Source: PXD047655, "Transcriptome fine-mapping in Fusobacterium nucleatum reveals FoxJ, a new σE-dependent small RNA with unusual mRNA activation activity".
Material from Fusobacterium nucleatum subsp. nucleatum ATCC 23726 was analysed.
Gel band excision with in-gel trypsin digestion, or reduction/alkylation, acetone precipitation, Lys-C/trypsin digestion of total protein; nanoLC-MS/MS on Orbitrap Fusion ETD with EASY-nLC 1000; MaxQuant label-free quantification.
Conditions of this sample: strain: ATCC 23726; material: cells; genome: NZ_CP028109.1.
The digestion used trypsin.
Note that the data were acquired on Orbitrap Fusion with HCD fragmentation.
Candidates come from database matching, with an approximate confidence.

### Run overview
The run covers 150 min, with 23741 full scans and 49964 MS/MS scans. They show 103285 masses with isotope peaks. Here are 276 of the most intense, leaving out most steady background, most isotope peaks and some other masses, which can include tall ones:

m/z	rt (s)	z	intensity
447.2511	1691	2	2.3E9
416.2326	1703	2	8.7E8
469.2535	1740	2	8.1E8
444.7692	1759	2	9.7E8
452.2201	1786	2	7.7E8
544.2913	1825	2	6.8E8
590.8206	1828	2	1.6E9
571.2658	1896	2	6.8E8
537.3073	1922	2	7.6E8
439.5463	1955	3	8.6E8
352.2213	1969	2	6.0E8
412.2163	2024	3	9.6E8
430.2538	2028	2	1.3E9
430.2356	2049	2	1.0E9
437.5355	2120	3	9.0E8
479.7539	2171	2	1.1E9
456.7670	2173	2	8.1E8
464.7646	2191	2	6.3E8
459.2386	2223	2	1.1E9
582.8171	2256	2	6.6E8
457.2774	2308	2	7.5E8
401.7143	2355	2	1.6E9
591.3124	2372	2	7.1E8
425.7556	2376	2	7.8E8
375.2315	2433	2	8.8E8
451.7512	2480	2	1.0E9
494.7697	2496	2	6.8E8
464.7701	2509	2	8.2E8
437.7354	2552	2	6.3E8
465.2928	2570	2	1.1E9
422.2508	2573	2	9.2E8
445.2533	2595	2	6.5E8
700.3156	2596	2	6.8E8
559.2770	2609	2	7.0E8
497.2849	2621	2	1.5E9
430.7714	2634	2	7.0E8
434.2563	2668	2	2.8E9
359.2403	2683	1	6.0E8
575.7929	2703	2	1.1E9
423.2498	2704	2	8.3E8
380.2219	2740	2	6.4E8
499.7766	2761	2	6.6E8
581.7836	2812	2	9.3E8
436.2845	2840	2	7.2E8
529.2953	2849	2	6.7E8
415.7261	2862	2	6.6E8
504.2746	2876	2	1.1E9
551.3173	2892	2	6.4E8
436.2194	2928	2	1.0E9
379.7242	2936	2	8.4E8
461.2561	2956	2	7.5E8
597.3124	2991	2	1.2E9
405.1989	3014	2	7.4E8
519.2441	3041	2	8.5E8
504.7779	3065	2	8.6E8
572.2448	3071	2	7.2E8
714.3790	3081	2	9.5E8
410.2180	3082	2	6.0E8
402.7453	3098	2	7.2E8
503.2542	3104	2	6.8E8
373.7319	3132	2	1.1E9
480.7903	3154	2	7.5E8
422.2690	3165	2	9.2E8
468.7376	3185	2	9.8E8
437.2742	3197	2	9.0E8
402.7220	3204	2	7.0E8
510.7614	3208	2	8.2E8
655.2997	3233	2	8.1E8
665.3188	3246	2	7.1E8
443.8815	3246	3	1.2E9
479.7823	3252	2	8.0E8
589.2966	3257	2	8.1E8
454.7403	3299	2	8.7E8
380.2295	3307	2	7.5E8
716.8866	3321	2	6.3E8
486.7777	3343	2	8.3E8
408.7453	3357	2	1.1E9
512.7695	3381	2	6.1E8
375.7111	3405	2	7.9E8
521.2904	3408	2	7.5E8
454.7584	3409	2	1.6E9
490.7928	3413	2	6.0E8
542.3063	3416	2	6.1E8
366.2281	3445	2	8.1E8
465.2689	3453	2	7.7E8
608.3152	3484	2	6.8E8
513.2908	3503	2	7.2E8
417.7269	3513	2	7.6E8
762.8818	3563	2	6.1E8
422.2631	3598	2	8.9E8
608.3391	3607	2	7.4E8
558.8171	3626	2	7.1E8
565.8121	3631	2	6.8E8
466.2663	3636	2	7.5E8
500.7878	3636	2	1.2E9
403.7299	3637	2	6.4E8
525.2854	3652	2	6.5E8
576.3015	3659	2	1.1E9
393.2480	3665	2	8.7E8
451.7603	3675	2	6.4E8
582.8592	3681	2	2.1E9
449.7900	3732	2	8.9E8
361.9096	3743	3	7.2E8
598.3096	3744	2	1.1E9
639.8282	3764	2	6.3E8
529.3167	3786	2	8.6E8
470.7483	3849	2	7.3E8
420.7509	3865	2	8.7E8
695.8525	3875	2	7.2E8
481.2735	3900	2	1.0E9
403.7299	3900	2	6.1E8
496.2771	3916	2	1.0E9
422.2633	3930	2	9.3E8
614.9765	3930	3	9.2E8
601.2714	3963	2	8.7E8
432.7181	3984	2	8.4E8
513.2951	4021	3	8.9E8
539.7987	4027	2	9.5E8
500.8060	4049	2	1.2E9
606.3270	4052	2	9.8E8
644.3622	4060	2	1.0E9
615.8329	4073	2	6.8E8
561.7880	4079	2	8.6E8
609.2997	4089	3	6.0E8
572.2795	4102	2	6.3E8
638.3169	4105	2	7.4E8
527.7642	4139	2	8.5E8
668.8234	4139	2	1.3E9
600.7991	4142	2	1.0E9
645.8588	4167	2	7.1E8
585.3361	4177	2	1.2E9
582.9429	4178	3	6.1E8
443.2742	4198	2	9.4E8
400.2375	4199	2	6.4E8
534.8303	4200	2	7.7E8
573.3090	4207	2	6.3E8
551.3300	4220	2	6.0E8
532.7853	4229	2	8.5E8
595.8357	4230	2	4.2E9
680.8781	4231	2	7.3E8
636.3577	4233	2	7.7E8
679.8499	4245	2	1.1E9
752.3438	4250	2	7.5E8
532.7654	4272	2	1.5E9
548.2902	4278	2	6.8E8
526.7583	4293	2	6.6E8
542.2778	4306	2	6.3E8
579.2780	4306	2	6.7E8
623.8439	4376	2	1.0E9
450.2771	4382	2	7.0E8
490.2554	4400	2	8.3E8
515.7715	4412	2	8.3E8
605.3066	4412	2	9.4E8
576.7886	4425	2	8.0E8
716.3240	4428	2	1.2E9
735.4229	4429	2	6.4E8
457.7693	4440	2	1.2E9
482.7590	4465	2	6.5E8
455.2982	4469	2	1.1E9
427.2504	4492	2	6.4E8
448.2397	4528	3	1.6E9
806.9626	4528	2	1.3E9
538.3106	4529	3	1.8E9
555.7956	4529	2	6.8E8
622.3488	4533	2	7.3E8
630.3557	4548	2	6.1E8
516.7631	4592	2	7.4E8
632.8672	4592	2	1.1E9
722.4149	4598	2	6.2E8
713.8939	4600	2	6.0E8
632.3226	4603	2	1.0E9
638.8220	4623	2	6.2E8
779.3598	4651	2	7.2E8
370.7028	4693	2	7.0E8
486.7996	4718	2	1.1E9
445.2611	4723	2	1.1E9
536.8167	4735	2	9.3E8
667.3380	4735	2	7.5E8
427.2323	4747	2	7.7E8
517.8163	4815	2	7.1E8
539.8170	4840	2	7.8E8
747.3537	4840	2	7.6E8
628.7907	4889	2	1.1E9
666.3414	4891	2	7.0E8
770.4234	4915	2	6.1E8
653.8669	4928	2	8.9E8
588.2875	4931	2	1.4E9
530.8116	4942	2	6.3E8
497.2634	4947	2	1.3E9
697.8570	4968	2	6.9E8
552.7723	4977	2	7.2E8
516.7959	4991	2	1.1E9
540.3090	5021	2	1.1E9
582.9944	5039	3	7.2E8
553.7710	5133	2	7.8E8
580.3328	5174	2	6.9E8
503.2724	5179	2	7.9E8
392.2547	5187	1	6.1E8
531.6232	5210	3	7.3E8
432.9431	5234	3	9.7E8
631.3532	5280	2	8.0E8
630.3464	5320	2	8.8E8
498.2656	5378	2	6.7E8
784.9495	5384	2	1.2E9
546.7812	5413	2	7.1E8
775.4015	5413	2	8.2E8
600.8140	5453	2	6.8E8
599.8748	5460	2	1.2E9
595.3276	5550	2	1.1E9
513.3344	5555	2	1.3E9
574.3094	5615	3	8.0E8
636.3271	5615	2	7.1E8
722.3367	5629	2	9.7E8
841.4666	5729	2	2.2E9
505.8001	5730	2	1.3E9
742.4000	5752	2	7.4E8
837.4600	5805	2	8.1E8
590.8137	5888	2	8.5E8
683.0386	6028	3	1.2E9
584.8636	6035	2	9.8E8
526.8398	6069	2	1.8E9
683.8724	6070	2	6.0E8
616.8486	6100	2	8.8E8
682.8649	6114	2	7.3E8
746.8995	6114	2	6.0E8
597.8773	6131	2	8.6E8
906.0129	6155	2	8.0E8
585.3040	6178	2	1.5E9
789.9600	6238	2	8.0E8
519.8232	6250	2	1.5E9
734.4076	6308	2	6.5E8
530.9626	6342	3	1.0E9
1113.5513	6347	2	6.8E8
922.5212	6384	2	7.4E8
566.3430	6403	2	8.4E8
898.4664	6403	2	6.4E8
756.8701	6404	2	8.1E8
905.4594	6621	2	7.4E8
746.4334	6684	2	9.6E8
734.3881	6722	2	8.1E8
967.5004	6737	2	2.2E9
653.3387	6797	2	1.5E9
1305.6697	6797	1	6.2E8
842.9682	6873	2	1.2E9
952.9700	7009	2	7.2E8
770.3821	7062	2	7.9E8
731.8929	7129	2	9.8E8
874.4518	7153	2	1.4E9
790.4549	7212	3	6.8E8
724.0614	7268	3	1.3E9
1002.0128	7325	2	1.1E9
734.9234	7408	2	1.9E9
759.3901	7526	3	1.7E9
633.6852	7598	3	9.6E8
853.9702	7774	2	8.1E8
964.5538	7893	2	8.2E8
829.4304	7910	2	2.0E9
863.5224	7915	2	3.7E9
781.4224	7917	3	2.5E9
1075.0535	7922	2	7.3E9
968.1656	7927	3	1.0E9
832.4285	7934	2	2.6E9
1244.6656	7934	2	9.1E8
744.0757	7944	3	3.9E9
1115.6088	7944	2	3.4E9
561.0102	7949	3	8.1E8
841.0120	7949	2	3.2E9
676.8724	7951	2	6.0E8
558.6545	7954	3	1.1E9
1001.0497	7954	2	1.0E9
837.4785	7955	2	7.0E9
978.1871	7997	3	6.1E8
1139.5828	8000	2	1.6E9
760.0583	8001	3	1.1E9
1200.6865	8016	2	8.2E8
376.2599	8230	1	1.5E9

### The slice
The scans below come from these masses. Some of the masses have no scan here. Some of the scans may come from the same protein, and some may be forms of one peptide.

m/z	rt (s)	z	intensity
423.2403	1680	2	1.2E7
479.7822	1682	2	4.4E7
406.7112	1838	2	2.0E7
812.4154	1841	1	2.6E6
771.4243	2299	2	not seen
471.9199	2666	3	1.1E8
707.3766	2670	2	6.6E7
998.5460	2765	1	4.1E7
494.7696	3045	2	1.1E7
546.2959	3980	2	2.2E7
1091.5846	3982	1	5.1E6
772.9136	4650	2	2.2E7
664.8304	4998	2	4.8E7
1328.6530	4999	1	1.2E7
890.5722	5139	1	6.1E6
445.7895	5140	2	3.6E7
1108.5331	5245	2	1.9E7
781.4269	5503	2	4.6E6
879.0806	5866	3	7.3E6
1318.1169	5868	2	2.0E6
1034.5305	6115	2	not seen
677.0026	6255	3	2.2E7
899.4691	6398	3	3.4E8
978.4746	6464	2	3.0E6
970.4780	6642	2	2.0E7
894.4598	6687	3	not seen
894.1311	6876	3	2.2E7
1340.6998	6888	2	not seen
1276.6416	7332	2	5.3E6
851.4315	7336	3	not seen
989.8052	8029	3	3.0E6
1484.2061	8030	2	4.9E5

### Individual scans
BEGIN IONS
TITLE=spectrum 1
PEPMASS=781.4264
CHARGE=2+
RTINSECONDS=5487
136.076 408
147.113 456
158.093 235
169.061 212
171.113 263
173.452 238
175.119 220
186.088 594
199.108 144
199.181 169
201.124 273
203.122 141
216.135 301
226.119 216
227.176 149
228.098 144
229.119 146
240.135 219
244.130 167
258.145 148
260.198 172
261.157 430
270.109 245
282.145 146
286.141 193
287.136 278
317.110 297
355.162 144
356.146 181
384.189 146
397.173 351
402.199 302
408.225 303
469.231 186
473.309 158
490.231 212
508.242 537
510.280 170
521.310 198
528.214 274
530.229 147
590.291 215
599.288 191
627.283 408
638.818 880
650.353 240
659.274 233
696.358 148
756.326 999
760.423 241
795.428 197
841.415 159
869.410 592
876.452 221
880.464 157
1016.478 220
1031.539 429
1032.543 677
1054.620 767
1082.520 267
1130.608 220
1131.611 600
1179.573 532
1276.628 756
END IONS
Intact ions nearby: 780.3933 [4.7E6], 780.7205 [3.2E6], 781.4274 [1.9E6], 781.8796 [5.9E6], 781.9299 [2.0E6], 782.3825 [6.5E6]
Ion assignments:
  136.076 Imm-Y
  147.113 y1
  260.198 y2
  473.309 y4
  490.231 b4-H2O
  508.242 b4
  1054.620 y9
Peptide: YSKEPEELLNVLK
Reliability: 0.90
Source protein: DNA-directed RNA polymerase subunit beta (rpoB, Q8RHI6)
Further peaks fit a co-eluting peptide: NATPPSDMVEIFNK, charge 2, m/z 781.88; its peaks: b2 186.088, y2 261.157, b3 287.136, b4 384.189, y3 408.225, y4 521.310, y5 650.353, y7 880.464, y9 1082.520, y10 1179.573, y11 1276.628

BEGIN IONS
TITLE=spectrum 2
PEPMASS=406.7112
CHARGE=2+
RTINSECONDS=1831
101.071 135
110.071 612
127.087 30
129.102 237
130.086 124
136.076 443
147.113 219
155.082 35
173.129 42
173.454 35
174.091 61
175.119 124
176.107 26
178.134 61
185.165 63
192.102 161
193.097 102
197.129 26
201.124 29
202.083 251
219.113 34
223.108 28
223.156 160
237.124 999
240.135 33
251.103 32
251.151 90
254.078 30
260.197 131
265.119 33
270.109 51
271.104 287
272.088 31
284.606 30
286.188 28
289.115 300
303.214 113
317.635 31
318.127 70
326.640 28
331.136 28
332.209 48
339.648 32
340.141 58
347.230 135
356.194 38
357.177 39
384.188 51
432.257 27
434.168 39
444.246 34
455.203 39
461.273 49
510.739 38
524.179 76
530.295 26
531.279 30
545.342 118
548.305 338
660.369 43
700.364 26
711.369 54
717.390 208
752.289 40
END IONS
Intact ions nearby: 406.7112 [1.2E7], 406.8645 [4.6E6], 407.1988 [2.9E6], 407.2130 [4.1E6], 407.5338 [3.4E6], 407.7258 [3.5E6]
Ion assignments:
  129.102 y1-H2O
  130.086 y1-NH3
  136.076 Imm-Y
  147.113 y1
  237.124 a2
  260.197 y2
  265.119 b2
  271.104 internal SNS-H2O
  289.115 internal SNS
  347.230 y3
  444.246 y4-NH3
  461.273 y4
  530.295 y5-H2O
  531.279 y5-NH3
  548.305 y5
  711.369 y6
Peptide: TYSNSLK
Reliability: 0.99
Source protein: DNA-directed RNA polymerase subunit beta (rpoB, Q8RHI6)

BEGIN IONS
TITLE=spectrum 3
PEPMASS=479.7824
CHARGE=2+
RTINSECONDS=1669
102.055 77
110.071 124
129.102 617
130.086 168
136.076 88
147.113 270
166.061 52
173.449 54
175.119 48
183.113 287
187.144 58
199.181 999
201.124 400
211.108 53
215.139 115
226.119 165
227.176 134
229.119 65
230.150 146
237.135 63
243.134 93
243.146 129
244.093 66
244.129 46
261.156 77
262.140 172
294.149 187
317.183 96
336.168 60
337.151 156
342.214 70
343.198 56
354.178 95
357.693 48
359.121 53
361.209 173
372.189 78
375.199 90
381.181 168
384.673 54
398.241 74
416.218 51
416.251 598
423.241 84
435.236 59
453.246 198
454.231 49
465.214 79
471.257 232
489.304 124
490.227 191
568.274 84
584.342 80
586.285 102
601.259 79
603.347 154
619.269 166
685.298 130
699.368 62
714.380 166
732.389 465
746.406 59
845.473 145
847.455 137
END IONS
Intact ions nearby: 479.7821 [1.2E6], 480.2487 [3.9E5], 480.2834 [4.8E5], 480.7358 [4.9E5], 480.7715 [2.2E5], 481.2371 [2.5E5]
Ion assignments:
  102.055 Imm-E
  129.102 y1-H2O
  130.086 y1-NH3
  147.113 y1
  199.181 a2
  227.176 b2
  244.129 y2-H2O
  262.140 y2
  342.214 internal NKV
  343.198 y3-H2O
  354.178 internal ENK-H2O
  357.693 y6-H2O^2
  361.209 y3
  372.189 internal ENK
  423.241 y7^2
  471.257 internal ENKV
  489.304 y4
  603.347 y5
  714.380 y6-H2O
  732.389 y6
  845.473 y7
Peptide: LIENKVDK
Reliability: 0.99
Source protein: DNA-directed RNA polymerase subunit beta (rpoB, Q8RHI6)

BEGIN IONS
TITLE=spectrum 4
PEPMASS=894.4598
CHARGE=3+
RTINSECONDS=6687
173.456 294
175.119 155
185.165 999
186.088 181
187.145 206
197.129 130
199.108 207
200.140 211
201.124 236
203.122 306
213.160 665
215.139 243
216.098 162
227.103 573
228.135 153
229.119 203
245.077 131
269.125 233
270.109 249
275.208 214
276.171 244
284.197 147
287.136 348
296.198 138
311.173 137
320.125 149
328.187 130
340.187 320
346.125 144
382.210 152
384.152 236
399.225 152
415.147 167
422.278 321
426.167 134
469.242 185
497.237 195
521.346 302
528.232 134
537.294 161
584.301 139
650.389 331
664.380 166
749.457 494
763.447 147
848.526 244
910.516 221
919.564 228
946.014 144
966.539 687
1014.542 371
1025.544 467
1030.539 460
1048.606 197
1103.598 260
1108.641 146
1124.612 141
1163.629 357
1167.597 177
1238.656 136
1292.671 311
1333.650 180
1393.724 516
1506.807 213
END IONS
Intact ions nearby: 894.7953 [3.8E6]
Ion assignments:
  185.165 a2
  213.160 b2
  275.208 y2
  284.197 b3
  328.187 internal VVE
  346.125 internal TED
  399.225 b4
  422.278 y3
  521.346 y4
  650.389 y5
  749.457 y6
  848.526 y7
  919.564 y8
  1048.606 y9
  1163.629 y10
  1292.671 y11
  1393.724 y12
  1506.807 y13
Peptide: LVAN(deam)TLMNDTTLTEDEAVVEVFKK
Reliability: 0.90
Could also be: LVANTLMN(deam)DTTLTEDEAVVEVFKK (0.05)
Source protein: DNA-directed RNA polymerase subunit beta (rpoB, Q8RHI6)

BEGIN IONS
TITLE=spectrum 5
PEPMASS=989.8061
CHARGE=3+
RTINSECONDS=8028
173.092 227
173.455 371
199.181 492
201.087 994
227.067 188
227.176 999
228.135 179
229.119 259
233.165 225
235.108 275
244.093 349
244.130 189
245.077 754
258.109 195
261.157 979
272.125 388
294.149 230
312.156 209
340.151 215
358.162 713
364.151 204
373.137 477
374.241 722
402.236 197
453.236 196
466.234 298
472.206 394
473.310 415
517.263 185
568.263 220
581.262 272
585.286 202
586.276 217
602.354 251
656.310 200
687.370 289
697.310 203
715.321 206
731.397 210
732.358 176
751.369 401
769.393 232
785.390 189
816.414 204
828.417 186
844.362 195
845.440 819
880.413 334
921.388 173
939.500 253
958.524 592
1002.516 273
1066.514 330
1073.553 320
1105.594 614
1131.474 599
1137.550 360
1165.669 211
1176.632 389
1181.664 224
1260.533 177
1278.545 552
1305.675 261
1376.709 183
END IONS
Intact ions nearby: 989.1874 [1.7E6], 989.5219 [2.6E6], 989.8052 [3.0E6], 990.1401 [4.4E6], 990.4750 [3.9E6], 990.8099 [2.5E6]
Ion assignments:
  173.092 internal AE-CO
  201.087 internal AE
  227.067 b2-H2O
  228.135 internal IN
  229.119 internal DI
  244.093 internal NE
  244.130 y2-NH3
  245.077 b2
  261.157 y2
  272.125 internal AEA
  340.151 b3-H2O
  358.162 b3
  373.137 internal NEE
  374.241 y3
  453.236 b4-H2O
  472.206 internal NEEV
  473.310 y4
  568.263 b5-H2O
  586.276 b5
  602.354 y5
  697.310 b6-H2O
  715.321 b6
  731.397 y6
  828.417 y7-NH3
  844.362 b7
  845.440 y7
  958.524 y8
  1105.594 y9
  1131.474 b10
  1176.632 y10
  1260.533 b11-H2O
  1278.545 b11
  1305.675 y11
  1376.709 y12
Peptide: EDILDEETGEFIAEAEAFINEEVINK
Reliability: 0.99
Source protein: DNA-directed RNA polymerase subunit beta (rpoB, Q8RHI6)
Further peaks fit a co-eluting peptide: ILIPM(ox)INEAIGIYAEGIASVEGIDTAM(ox)K, charge 3, m/z 988.84; its peaks: b2 227.176, y2 294.149, y4 466.234, y5 581.262, y7 751.369, y8 880.413, y10 1066.514, y11 1137.550, b11 1181.664

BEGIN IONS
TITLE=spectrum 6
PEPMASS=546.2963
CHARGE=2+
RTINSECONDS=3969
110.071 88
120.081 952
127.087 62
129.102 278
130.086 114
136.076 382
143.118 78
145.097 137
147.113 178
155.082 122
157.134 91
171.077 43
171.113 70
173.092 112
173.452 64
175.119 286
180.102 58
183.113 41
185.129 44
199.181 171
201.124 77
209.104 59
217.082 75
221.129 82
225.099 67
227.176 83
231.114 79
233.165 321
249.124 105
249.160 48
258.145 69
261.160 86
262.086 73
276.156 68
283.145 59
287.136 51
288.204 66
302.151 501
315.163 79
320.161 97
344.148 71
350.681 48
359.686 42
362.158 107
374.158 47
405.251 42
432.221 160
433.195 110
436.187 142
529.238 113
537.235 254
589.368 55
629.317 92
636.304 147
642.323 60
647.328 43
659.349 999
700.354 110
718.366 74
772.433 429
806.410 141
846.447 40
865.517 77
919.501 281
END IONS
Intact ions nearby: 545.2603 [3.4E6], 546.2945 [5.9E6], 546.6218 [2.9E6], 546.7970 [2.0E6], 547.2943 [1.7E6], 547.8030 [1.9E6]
Ion assignments:
  120.081 Imm-F
  145.097 a2
  155.082 b2-H2O
  173.092 b2
  175.119 y1
  199.181 internal II-CO
  221.129 internal TF-CO
  227.176 internal II
  231.114 internal TF-H2O
  233.165 internal FI-CO
  249.124 internal TF
  261.160 internal FI
  287.136 y2-NH3
  302.151 b3-H2O
  320.161 b3
  432.221 y4
  529.238 y5-NH3
  642.323 y6-NH3
  659.349 y6
  772.433 y7
  919.501 y8
Peptide: ATFIINGAER
Reliability: 0.99
Source protein: DNA-directed RNA polymerase subunit beta (rpoB, Q8RHI6)

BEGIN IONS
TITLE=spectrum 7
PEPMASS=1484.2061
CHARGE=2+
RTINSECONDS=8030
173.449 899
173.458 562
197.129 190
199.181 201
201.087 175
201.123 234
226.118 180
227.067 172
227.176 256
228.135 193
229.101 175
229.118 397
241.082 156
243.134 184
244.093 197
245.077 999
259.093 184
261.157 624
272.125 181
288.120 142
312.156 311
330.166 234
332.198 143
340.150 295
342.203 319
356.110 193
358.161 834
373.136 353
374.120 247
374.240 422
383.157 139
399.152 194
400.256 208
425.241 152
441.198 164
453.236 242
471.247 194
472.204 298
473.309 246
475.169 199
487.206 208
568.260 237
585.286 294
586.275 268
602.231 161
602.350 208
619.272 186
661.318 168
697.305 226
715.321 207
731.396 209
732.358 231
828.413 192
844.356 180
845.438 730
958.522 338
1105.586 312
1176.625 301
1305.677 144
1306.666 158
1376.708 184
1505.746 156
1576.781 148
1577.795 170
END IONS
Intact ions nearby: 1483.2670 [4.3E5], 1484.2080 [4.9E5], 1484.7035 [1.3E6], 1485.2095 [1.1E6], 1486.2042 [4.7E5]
Same neutral mass as scan 5, at another charge and at about the same time. Recurring here: that scan's y5, y6, y7, y8, y9, y10, y11 and y12.
Ion assignments:
  199.181 internal IL-CO
  201.087 internal AE
  201.123 internal DI-CO
  227.067 b2-H2O
  227.176 internal IL
  228.135 internal IN
  229.118 internal DI
  241.082 internal EE-H2O
  244.093 internal NE
  245.077 b2
  259.093 internal EE
  261.157 y2
  272.125 internal AEA
  288.120 internal ETG
  330.166 a3
  332.198 internal FIA
  340.150 b3-H2O
  342.203 internal DIL
  356.110 internal DEE-H2O
  358.161 b3
  373.136 internal NEE
  374.120 internal DEE
  374.240 y3
  453.236 b4-H2O
  471.247 b4
  472.204 internal NEEV
  473.309 y4
  475.169 internal DEET
  487.206 internal LDEE
  568.260 b5-H2O
  586.275 b5
  602.350 y5
  697.305 b6-H2O
  715.321 b6
  731.396 y6
  828.413 y7-NH3
  844.356 b7
  845.438 y7
  958.522 y8
  1105.586 y9
  1176.625 y10
  1305.677 y11
  1376.708 y12
  1505.746 y13
  1576.781 y14
  1577.795 y14 iso1
Peptide: EDILDEETGEFIAEAEAFINEEVINK
Reliability: 0.99
Source protein: DNA-directed RNA polymerase subunit beta (rpoB, Q8RHI6)

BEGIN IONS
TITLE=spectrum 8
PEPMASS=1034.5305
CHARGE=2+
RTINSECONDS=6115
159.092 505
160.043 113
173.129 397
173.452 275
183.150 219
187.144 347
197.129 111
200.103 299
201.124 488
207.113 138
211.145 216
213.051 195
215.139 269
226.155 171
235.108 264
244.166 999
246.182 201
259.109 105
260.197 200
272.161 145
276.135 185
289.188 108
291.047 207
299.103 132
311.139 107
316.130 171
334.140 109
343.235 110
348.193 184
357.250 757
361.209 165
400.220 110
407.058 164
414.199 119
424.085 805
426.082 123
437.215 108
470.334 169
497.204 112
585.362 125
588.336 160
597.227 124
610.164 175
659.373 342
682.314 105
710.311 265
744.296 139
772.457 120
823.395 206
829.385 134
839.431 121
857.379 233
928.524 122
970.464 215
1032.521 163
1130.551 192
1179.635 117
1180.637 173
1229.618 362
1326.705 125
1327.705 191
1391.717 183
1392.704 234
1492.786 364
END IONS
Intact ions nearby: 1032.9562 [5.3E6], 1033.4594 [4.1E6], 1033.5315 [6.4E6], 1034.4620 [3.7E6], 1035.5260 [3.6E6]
Ion assignments:
  226.155 y2-H2O
  244.166 y2
  343.235 y3
  839.431 y7
  1130.551 b10
  1229.618 b11
Peptide: KMGNEIQESLVYFGEVPK
Reliability: 0.90
Source protein: DNA-directed RNA polymerase subunit beta (rpoB, Q8RHI6)
Further peaks fit a co-eluting peptide: SLAQFQNTQFQIANLDVK, charge 2, m/z 1033.04; its peaks: b2 201.124, y2 246.182, b3 272.161, y3 361.209, b4 400.220, y5 588.336, y6 659.373, y7 772.457

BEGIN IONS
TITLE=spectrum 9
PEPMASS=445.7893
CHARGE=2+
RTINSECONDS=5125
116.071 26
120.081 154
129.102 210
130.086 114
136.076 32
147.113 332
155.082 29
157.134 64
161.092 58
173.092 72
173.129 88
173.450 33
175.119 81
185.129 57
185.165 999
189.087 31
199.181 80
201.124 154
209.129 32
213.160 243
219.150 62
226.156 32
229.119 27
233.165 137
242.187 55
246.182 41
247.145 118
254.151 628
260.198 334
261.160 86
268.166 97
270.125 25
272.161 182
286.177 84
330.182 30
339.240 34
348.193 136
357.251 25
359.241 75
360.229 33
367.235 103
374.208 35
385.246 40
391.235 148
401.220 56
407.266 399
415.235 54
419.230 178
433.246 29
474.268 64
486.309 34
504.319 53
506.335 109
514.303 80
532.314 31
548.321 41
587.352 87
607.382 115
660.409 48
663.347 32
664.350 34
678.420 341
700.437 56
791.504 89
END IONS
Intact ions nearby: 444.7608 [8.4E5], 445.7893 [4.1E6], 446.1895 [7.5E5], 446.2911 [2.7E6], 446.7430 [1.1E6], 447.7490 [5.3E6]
Ion assignments:
  120.081 Imm-F
  129.102 y1-H2O
  130.086 y1-NH3
  147.113 y1
  155.082 internal AT-H2O
  157.134 internal LA-CO
  173.092 internal AT
  173.129 internal TV-CO
  185.129 internal LA
  185.165 a2
  201.124 internal TV
  213.160 b2
  219.150 internal VF-CO
  233.165 internal FL-CO
  242.187 y2-H2O
  247.145 internal VF
  254.151 internal ATV-H2O
  260.198 y2
  261.160 internal FL
  268.166 internal LAT-H2O
  272.161 internal ATV
  286.177 internal LAT
  330.182 internal TVF-H2O
  348.193 internal TVF
  357.251 a4
  360.229 internal VFL
  367.235 b4-H2O
  385.246 b4
  407.266 y3
  419.230 internal ATVF
  506.335 y4
  607.382 y5
  660.409 y6-H2O
  678.420 y6
  791.504 y7
Peptide: VLATVFLK
Reliability: 0.99
Source protein: DNA-directed RNA polymerase subunit beta (rpoB, Q8RHI6)
Further peaks fit a co-eluting peptide: TSLLDAIR, charge 2, m/z 444.76; its peaks: y1 175.119, b2 189.087, y3 359.241, y4 474.268, y5 587.352, y6 700.437

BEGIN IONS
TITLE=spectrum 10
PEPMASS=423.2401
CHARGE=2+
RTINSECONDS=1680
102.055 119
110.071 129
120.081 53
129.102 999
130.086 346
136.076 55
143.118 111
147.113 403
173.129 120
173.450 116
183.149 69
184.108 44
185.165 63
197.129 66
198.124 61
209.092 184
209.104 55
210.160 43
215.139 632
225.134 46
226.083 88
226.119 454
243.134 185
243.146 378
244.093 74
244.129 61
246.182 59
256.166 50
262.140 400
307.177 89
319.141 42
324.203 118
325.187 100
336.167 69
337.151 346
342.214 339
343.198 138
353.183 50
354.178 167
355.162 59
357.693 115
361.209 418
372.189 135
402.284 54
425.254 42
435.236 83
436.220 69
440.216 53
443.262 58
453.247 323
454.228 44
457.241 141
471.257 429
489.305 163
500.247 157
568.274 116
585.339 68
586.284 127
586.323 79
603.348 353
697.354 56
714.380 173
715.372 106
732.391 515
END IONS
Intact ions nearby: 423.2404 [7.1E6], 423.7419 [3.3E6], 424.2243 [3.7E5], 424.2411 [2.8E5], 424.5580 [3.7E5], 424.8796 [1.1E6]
Against scan 3, the neutral mass is about 113.08 Da lighter. Recurring here: that scan's y1, y2, y3, y4, y5 and y6.
Ion assignments:
  102.055 Imm-E
  129.102 y1-H2O
  130.086 y1-NH3
  147.113 y1
  215.139 a2
  243.134 b2
  244.129 y2-H2O
  262.140 y2
  342.214 internal NKV
  343.198 y3-H2O
  354.178 internal ENK-H2O
  357.693 y6-H2O^2
  361.209 y3
  372.189 internal ENK
  457.241 internal NKVD
  471.257 internal ENKV
  489.305 y4
  585.339 y5-H2O
  586.323 y5-NH3
  603.348 y5
  714.380 y6-H2O
  732.391 y6
Peptide: IENKVDK
Reliability: 0.99
Source protein: DNA-directed RNA polymerase subunit beta (rpoB, Q8RHI6)

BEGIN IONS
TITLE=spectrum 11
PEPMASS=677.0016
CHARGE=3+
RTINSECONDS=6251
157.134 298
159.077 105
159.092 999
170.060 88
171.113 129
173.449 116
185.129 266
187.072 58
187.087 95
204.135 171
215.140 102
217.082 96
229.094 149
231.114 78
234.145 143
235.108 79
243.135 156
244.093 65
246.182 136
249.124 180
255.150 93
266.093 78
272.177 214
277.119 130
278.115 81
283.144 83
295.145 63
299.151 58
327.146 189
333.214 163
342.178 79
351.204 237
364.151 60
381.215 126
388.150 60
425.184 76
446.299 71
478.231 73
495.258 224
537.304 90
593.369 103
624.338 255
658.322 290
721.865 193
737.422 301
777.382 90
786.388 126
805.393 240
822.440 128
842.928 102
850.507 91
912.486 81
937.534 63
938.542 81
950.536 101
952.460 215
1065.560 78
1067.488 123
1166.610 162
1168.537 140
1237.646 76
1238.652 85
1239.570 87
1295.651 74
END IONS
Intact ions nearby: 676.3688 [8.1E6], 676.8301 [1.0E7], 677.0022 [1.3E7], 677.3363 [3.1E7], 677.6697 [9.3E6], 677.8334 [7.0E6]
Ion assignments:
  159.077 b2
  159.092 Imm-W
  215.140 y4-NH3^2
  246.182 y2
  327.146 b3-H2O
  333.214 y3
  446.299 y4
  593.369 y5
  721.865 y12^2
  777.382 y13-H2O^2
  786.388 y13^2
  822.440 y7
  842.928 y14^2
  950.536 y8
  1065.560 y9
  1166.610 y10
  1295.651 y11
Peptide: GTWLEFETDKNDFLSVK
Reliability: 0.99
Source protein: DNA-directed RNA polymerase subunit beta (rpoB, Q8RHI6)
Further peaks fit a co-eluting peptide: LATDFFYNFSK, charge 2, m/z 676.83; its peaks: b2 185.129, y2 234.145, y3 381.215, y4 495.258, y5 658.322, y6 805.393, y7 952.460, y8 1067.488, y9 1168.537, y10 1239.570

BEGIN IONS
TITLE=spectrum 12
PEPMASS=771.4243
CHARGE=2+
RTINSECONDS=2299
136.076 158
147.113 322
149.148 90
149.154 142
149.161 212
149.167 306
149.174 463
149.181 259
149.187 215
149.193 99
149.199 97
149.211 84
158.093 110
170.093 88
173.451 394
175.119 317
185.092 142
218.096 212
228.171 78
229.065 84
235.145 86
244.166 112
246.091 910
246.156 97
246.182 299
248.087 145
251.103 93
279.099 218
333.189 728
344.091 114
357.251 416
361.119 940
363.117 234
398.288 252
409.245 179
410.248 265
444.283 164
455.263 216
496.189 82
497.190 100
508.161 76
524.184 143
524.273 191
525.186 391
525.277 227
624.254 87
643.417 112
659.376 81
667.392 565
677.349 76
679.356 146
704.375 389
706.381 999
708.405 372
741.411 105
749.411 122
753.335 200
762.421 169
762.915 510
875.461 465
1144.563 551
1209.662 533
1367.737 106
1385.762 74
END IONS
Ion assignments:
  158.093 y1-NH3
  175.119 y1
  246.156 y2
  333.189 y3
  398.288 b3
  667.392 b6
  762.421 precursor-H2O^2
  762.915 precursor-NH3^2
  875.461 y8
  1144.563 y11
  1209.662 b11
  1367.737 b13
Peptide: KLRPGDQVTVDSAR
Reliability: 0.90
Source protein: DNA-directed RNA polymerase subunit beta (rpoB, Q8RHI6)

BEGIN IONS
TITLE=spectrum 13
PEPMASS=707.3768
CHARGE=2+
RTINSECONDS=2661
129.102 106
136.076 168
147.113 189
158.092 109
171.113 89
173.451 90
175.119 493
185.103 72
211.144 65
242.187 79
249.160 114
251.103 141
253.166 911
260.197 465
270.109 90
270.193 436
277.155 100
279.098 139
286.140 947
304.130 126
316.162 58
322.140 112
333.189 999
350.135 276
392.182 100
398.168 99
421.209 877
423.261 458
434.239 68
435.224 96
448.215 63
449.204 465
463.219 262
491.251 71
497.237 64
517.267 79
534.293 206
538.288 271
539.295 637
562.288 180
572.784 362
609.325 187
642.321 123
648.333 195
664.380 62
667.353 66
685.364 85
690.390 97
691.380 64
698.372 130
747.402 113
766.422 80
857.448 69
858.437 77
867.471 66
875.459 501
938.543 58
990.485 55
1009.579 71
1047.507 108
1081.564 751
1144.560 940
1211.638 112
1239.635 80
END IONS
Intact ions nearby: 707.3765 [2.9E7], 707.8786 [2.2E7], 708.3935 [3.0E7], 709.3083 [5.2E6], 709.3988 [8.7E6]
Relative to scan 12, this peptide measures about 128.10 Da lighter. Recurring here: scan 12's y1, y3, y8 and y11. Moved by the same mass: scan 12's b3 to 270.193 (b2 here), b6 to 539.295 (b5 here), b11 to 1081.564 (b10 here), b13 to 1239.635 (b12 here).
Ion assignments:
  158.092 y1-NH3
  175.119 y1
  253.166 b2-NH3
  270.109 internal PGD
  270.193 b2
  316.162 y3-NH3
  333.189 y3
  398.168 internal PGDQ
  434.239 b8^2
  448.215 y4
  497.237 internal PGDQV
  539.295 b5
  572.784 y11^2
  642.321 y12-NH3^2
  648.333 y6
  667.353 b6
  698.372 precursor-H2O^2
  747.402 y7
  766.422 b7
  857.448 y8-H2O
  858.437 y8-NH3
  867.471 b8
  875.459 y8
  990.485 y9
  1047.507 y10
  1081.564 b10
  1144.560 y11
  1211.638 a12
  1239.635 b12
Peptide: LRPGDQVTVDSAR
Reliability: 0.99
Source protein: DNA-directed RNA polymerase subunit beta (rpoB, Q8RHI6)

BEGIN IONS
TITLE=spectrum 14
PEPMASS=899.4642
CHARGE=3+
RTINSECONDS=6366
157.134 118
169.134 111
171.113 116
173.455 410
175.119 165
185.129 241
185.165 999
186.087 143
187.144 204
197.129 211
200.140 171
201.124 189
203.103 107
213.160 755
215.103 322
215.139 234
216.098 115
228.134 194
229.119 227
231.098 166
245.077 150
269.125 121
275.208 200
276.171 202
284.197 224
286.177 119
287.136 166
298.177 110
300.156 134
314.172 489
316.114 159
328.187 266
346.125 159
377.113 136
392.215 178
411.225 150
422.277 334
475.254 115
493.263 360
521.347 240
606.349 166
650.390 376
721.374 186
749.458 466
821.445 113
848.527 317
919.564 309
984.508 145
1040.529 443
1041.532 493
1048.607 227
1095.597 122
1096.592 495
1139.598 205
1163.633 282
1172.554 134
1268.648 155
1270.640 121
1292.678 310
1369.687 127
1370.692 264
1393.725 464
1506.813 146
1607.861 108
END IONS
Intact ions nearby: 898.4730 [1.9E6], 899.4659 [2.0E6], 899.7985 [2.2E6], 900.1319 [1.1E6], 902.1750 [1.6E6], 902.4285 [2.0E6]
Relative to scan 4, this peptide measures about 15.01 Da heavier. Recurring here: that scan's y6, y7, y8, y9, y10, y11, y12 and y13.
Ion assignments:
  185.165 a2
  213.160 b2
  269.125 internal ANT-H2O
  275.208 y2
  284.197 b3
  287.136 internal ANT
  300.156 internal EAV
  316.114 internal DEA
  328.187 internal VVE
  346.125 internal TED
  377.113 internal M(ox)ND
  422.277 y3
  475.254 internal VEVF
  521.347 y4
  650.390 y5
  749.458 y6
  848.527 y7
  919.564 y8
  1048.607 y9
  1163.633 y10
  1292.678 y11
  1393.725 y12
  1506.813 y13
  1607.861 y14
Peptide: LVANTLM(ox)NDTTLTEDEAVVEVFKK
Reliability: 0.99
Source protein: DNA-directed RNA polymerase subunit beta (rpoB, Q8RHI6)

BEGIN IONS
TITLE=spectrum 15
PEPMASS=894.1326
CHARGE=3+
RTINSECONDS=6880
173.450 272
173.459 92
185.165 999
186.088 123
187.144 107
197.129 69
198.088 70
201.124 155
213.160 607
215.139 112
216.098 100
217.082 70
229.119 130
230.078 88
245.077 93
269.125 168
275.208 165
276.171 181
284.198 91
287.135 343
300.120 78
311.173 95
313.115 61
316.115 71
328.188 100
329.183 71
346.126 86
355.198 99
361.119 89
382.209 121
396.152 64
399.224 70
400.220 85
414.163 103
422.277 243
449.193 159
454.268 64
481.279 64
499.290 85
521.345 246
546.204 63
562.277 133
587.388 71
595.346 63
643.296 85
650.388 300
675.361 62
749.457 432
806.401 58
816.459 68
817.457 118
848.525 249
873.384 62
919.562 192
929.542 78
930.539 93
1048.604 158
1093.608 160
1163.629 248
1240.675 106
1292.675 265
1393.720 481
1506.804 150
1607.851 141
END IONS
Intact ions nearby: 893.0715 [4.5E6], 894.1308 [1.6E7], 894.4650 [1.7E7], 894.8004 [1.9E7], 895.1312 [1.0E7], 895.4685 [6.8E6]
Compared with scan 4, this peptide measures about 0.98 Da lighter. The peaks in common include that scan's y6, y7, y8, y9, y10, y11, y12 and y13.
Ion assignments:
  185.165 a2
  186.088 internal AN
  187.144 internal TL-CO
  197.129 internal TL-H2O
  198.088 internal NT-H2O
  201.124 internal VE-CO
  213.160 b2
  215.139 internal TL
  216.098 internal NT
  217.082 internal DT
  229.119 internal VE
  230.078 internal ND
  245.077 internal ED
  269.125 internal ANT-H2O
  275.208 y2
  276.171 internal FK
  284.198 b3
  287.135 internal ANT
  311.173 internal NTL-H2O
  316.115 internal DEA
  328.188 internal VVE
  329.183 internal NTL
  346.126 internal TED
  361.119 internal MND
  399.224 internal EAVV
  400.220 internal ANTL
  422.277 y3
  481.279 b5-H2O
  499.290 b5
  521.345 y4
  595.346 b6-NH3
  650.388 y5
  749.457 y6
  848.525 y7
  919.562 y8
  1048.604 y9
  1163.629 y10
  1292.675 y11
  1393.720 y12
  1506.804 y13
  1607.851 y14
Peptide: LVANTLMNDTTLTEDEAVVEVFKK
Reliability: 0.99
Source protein: DNA-directed RNA polymerase subunit beta (rpoB, Q8RHI6)

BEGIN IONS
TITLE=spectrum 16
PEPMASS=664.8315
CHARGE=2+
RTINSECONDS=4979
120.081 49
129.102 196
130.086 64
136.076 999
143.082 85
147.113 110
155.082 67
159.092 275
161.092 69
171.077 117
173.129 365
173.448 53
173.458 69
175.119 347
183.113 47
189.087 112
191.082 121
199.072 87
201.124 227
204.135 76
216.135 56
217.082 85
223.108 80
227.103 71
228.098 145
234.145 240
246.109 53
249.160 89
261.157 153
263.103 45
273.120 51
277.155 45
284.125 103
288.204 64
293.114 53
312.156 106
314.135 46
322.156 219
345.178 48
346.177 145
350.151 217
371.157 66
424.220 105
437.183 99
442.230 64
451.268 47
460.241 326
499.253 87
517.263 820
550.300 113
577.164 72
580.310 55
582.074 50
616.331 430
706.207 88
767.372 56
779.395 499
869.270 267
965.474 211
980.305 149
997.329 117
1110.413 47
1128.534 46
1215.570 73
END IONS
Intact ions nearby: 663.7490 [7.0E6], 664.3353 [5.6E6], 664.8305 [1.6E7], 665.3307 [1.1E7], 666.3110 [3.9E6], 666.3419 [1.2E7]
Ion assignments:
  129.102 y1-H2O
  130.086 y1-NH3
  136.076 Imm-Y
  147.113 y1
  155.082 internal GP
  159.092 Imm-W
  173.129 a2
  183.113 b2-H2O
  189.087 internal ES-CO
  199.072 internal ES-H2O
  201.124 b2
  216.135 y2-H2O
  217.082 internal ES
  227.103 internal PE
  234.145 y2
  284.125 internal GPE
  314.135 internal PES
  322.156 internal YW-CO
  345.178 y3-H2O
  346.177 b3-H2O
  350.151 internal YW
  371.157 internal GPES
  437.183 internal SYW
  442.230 y4-H2O
  460.241 y4
  499.253 y5-H2O
  517.263 y5
  616.331 y6
  779.395 y7
  965.474 y8
  1128.534 y9
  1215.570 y10
Peptide: ISYWYVGPESK
Reliability: 0.99
Source protein: DNA-directed RNA polymerase subunit beta (rpoB, Q8RHI6)

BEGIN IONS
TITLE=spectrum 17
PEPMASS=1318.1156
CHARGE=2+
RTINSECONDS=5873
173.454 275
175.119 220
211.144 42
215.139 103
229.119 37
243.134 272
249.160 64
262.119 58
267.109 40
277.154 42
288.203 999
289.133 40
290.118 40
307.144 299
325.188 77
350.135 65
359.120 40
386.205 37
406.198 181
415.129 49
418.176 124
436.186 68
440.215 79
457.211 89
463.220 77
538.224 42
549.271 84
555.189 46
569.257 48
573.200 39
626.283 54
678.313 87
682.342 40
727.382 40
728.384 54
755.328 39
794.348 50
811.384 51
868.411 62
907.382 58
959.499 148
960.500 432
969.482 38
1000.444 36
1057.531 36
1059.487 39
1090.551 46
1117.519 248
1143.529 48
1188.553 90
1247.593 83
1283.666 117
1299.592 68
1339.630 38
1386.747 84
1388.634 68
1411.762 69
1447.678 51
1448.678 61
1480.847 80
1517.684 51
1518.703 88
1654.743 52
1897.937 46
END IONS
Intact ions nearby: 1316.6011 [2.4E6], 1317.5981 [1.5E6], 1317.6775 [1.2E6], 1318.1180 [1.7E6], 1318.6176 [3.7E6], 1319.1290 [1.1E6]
Ion assignments:
  215.139 a2
  243.134 b2
  289.133 y2-H2O
  290.118 y2-NH3
  307.144 y2
  325.188 internal PLN
  350.135 internal GYE
  359.120 internal NDE
  406.198 b3
  418.176 y3-H2O
  436.186 y3
  440.215 internal PLND
  463.220 internal EYIG
  549.271 y4
  569.257 internal PLNDE
  678.313 y5
  682.342 internal PLNDEL
  868.411 b7
  907.382 y7
  1117.519 y9
  1188.553 y10
  1247.593 b10
  1299.592 y11-H2O
  1388.634 y12
  1447.678 b12
  1448.678 b12 iso1
  1517.684 y13
  1518.703 b13
  1654.743 y14
Peptide: LEYIGYELHEAEAPLNDELEC(cam)K
Reliability: 0.99
Source protein: DNA-directed RNA polymerase subunit beta (rpoB, Q8RHI6)

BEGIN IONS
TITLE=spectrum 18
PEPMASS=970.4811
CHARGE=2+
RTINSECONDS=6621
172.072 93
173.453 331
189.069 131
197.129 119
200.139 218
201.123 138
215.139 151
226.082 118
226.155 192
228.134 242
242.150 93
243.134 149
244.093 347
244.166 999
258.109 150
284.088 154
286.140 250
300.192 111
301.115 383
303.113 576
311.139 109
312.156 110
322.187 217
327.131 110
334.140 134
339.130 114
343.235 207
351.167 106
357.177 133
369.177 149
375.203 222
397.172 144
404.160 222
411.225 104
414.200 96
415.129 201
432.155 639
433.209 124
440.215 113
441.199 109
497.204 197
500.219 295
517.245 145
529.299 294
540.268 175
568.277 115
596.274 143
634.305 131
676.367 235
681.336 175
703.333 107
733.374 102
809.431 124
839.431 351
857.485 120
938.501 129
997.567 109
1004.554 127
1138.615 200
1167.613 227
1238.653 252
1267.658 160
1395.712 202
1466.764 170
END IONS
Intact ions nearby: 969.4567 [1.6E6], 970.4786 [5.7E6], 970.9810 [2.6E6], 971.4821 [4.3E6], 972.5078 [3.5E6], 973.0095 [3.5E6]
Compared with scan 8, the neutral mass is about 128.10 Da lighter. Shared peaks include that scan's y2, y3 and y7.
Ion assignments:
  189.069 b2
  226.155 y2-H2O
  244.166 y2
  286.140 internal GEV
  300.192 internal SLV
  301.115 internal GNE
  303.113 b3
  334.140 internal FGE
  343.235 y3
  357.177 internal NEI
  404.160 a4
  414.200 internal GNEI
  415.129 b4-NH3
  432.155 b4
  433.209 internal FGEV
  497.204 internal YFGE
  529.299 y5
  676.367 y6
  839.431 y7
  938.501 y8
  1138.615 y10
  1267.658 y11
  1395.712 y12
Peptide: MGNEIQESLVYFGEVPK
Reliability: 0.99
Source protein: DNA-directed RNA polymerase subunit beta (rpoB, Q8RHI6)

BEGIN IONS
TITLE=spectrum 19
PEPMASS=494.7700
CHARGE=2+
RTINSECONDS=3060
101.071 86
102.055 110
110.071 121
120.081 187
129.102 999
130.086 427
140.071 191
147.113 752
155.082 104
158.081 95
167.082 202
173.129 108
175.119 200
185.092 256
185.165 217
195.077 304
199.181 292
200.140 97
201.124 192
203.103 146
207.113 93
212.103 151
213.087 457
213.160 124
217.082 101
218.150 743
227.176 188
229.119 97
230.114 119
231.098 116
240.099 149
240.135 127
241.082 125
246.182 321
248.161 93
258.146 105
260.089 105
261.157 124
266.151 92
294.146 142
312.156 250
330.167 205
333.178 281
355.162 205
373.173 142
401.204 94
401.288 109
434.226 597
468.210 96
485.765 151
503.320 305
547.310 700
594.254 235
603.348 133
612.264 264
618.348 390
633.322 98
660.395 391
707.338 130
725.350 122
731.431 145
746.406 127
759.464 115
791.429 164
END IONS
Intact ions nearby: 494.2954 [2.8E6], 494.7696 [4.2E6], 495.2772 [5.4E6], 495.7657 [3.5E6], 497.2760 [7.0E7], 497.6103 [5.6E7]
Ion assignments:
  101.071 a1
  102.055 Imm-E
  129.102 y1-H2O
  130.086 y1-NH3
  147.113 y1
  230.114 a2
  240.099 b2-H2O
  240.135 internal GSI-H2O
  241.082 b2-NH3
  246.182 y2
  258.146 internal GSI
  260.089 internal DGS
  373.173 internal LDGS
  468.210 b4-H2O
  485.765 precursor-H2O^2
  503.320 y5
  612.264 b6-H2O
  618.348 y6
  725.350 b7-H2O
  731.431 y7
Peptide: QELDGSIVK
Reliability: 0.99
Source protein: DNA-directed RNA polymerase subunit beta (rpoB, Q8RHI6)

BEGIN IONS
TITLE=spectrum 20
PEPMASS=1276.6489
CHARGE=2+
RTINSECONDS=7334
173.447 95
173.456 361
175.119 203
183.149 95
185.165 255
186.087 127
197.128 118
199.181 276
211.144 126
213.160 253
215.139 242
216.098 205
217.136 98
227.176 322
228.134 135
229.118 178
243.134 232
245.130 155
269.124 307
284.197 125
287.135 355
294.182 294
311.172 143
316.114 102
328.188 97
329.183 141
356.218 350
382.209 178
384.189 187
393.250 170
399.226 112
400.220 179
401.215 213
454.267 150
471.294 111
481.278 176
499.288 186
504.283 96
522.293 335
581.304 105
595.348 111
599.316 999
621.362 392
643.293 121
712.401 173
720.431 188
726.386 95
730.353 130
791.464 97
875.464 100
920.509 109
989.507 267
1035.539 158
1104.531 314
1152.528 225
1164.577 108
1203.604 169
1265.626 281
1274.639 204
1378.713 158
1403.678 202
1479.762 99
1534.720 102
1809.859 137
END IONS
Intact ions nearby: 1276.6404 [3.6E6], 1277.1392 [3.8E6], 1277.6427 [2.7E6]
Against scan 15, the neutral mass is about 128.09 Da lighter. Recurring here: that scan's b2, b3 and b5. Shifted by that mass: that scan's y3 to 294.182 (y2 here), y4 to 393.250 (y3 here), y5 to 522.293 (y4 here), y6 to 621.362 (y5 here), y7 to 720.431 (y6 here).
Ion assignments:
  185.165 a2
  213.160 b2
  269.124 internal ANT-H2O
  284.197 b3
  287.135 internal ANT
  294.182 y2
  311.172 internal NTL-H2O
  316.114 internal DEA
  328.188 internal VVE
  329.183 internal NTL
  393.250 y3
  399.226 internal EAVV
  400.220 internal ANTL
  471.294 a5
  481.278 b5-H2O
  499.288 b5
  504.283 y4-H2O
  522.293 y4
  595.348 b6-NH3
  621.362 y5
  720.431 y6
  726.386 b7-NH3
  791.464 y7
  920.509 y8
  1035.539 y9
  1164.577 y10
  1265.626 y11
  1378.713 y12
  1479.762 y13
Peptide: LVANTLMNDTTLTEDEAVVEVFK
Reliability: 0.99
Source protein: DNA-directed RNA polymerase subunit beta (rpoB, Q8RHI6)

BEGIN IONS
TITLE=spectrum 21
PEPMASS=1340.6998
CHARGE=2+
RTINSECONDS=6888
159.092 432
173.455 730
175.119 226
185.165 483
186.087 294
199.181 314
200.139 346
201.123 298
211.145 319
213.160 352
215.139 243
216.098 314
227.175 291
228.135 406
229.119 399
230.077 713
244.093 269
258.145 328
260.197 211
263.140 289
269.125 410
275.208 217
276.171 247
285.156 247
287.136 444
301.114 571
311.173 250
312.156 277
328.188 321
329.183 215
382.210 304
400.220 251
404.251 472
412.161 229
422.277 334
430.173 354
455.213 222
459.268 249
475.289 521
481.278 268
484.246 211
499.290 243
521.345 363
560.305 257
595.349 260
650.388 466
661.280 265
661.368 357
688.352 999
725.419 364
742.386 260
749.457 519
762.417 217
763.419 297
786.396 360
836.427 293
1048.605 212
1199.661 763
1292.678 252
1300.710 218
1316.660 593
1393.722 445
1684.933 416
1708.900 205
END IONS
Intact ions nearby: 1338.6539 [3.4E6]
Same neutral mass as scan 15, in a different charge state and at about the same time. Shared peaks include scan 15's y2, y3, y4, y5, y6, y9, y11 and y12.
Ion assignments:
  185.165 a2
  213.160 b2
  269.125 internal ANT-H2O
  275.208 y2
  285.156 internal VAN
  287.136 internal ANT
  311.173 internal NTL-H2O
  328.188 internal VVE
  329.183 internal NTL
  400.220 internal ANTL
  422.277 y3
  481.278 b5-H2O
  499.290 b5
  521.345 y4
  595.349 b6-NH3
  650.388 y5
  749.457 y6
  1048.605 y9
  1292.678 y11
  1393.722 y12
  1708.900 y15
Peptide: LVANTLMNDTTLTEDEAVVEVFKK
Reliability: 0.90
Source protein: DNA-directed RNA polymerase subunit beta (rpoB, Q8RHI6)

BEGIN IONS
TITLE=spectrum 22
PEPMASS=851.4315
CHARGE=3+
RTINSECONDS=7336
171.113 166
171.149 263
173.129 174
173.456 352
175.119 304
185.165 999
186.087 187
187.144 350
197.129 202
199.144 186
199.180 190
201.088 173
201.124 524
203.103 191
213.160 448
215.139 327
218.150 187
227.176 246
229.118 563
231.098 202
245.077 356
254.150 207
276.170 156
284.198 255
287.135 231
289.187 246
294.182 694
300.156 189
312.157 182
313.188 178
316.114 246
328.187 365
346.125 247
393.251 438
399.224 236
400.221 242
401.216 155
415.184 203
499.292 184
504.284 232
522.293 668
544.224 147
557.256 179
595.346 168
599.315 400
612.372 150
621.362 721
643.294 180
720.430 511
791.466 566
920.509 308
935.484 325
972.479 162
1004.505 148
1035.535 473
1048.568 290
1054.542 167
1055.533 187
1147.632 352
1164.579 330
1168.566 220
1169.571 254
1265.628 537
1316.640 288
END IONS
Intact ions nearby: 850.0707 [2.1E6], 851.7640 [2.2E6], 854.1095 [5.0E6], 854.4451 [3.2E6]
Same neutral mass as scan 20, at another charge and at about the same time. Recurring here: that scan's y4, y5, y6, y7, y8, y9, y10 and y11.
Ion assignments:
  171.113 internal VA
  171.149 internal VV-CO
  185.165 a2
  186.087 internal AN
  187.144 internal TL-CO
  197.129 y3^2
  199.144 internal VV
  201.088 internal EA
  201.124 internal VE-CO
  203.103 internal TT
  213.160 b2
  215.139 internal TL
  229.118 internal VE
  231.098 internal TE
  245.077 internal ED
  276.170 y2-H2O
  284.198 b3
  287.135 internal ANT
  294.182 y2
  300.156 internal EAV
  316.114 internal DEA
  328.187 internal VVE
  346.125 internal TED
  393.251 y3
  399.224 internal EAVV
  400.221 internal ANTL
  415.184 internal DEAV
  499.292 b5
  504.284 y4-H2O
  522.293 y4
  595.346 b6-NH3
  612.372 b6
  621.362 y5
  720.430 y6
  791.466 y7
  920.509 y8
  972.479 b9
  1035.535 y9
  1164.579 y10
  1265.628 y11
Peptide: LVANTLMNDTTLTEDEAVVEVFK
Reliability: 0.99
Source protein: DNA-directed RNA polymerase subunit beta (rpoB, Q8RHI6)

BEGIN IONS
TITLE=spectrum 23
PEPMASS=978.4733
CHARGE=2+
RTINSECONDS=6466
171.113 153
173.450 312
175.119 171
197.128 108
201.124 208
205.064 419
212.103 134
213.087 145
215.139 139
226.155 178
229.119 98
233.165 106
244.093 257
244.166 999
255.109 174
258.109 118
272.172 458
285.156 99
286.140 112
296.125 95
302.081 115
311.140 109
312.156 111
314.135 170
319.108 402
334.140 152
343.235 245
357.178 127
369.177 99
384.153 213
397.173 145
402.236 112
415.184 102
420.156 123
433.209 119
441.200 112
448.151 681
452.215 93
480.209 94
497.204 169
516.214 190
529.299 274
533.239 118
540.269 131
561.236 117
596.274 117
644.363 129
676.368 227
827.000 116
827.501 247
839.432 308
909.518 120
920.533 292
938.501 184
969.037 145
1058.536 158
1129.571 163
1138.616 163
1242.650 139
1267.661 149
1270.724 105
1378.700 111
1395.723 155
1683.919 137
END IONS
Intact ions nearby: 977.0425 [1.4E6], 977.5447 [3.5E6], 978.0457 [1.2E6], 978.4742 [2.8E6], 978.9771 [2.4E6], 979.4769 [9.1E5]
Compared with scan 18, this peptide measures about 15.98 Da heavier. Shared peaks include that scan's y3, y5, y6, y7, y8, y10, y11 and y12. Shifted by that mass: scan 18's b4 to 448.151.
Ion assignments:
  205.064 b2
  226.155 y2-H2O
  244.166 y2
  255.109 b3-CH4SO
  286.140 internal GEV
  302.081 b3-NH3
  319.108 b3
  334.140 internal FGE
  343.235 y3
  357.178 internal NEI
  384.153 b4-CH4SO
  420.156 a4
  433.209 internal FGEV
  448.151 b4
  497.204 internal YFGE
  529.299 y5
  533.239 a5
  561.236 b5
  676.368 y6
  839.432 y7
  938.501 y8
  1138.616 y10
  1267.661 y11
  1378.700 y12-NH3
  1395.723 y12
Peptide: M(ox)GNEIQESLVYFGEVPK
Reliability: 0.99
Source protein: DNA-directed RNA polymerase subunit beta (rpoB, Q8RHI6)

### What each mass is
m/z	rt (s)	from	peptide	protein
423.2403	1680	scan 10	IENKVDK	rpoB
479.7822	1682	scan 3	LIENKVDK	rpoB
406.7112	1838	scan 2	TYSNSLK	rpoB
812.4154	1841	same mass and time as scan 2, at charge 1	TYSNSLK	rpoB
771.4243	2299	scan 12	KLRPGDQVTVDSAR	rpoB
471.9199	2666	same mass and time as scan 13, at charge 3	LRPGDQVTVDSAR	rpoB
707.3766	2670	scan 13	LRPGDQVTVDSAR	rpoB
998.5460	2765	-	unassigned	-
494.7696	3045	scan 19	QELDGSIVK	rpoB
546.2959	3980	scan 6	ATFIINGAER	rpoB
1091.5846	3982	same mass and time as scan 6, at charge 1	ATFIINGAER	rpoB
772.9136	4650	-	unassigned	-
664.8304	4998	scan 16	ISYWYVGPESK	rpoB
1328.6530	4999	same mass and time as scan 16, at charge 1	ISYWYVGPESK	rpoB
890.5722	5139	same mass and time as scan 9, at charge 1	VLATVFLK	rpoB
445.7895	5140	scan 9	VLATVFLK	rpoB
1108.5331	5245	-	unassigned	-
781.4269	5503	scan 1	YSKEPEELLNVLK	rpoB
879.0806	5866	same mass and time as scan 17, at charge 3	LEYIGYELHEAEAPLNDELEC(cam)K	rpoB
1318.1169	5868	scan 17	LEYIGYELHEAEAPLNDELEC(cam)K	rpoB
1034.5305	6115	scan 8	KMGNEIQESLVYFGEVPK	rpoB
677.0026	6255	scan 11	GTWLEFETDKNDFLSVK	rpoB
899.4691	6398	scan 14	LVANTLM(ox)NDTTLTEDEAVVEVFKK	rpoB
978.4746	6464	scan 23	M(ox)GNEIQESLVYFGEVPK	rpoB
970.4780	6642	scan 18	MGNEIQESLVYFGEVPK	rpoB
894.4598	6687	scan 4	LVAN(deam)TLMNDTTLTEDEAVVEVFKK (site uncertain)	rpoB
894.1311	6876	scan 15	LVANTLMNDTTLTEDEAVVEVFKK	rpoB
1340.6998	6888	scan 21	LVANTLMNDTTLTEDEAVVEVFKK	rpoB
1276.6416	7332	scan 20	LVANTLMNDTTLTEDEAVVEVFK	rpoB
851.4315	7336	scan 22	LVANTLMNDTTLTEDEAVVEVFK	rpoB
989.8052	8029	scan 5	EDILDEETGEFIAEAEAFINEEVINK	rpoB
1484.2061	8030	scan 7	EDILDEETGEFIAEAEAFINEEVINK	rpoB

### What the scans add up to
- Scans 1, 2, 3, 4, 5, 6, 7, 8, 9, 10, 11, 12, 13, 14, 15, 16, 17, 18, 19, 20, 21, 22 and 23: 17 peptides of DNA-directed RNA polymerase subunit beta (rpoB, Q8RHI6). These scans cover residues 67-88, 93-99, 108-125, 130-139, 175-191, 198-205 and 235-338 of its 1184 residues.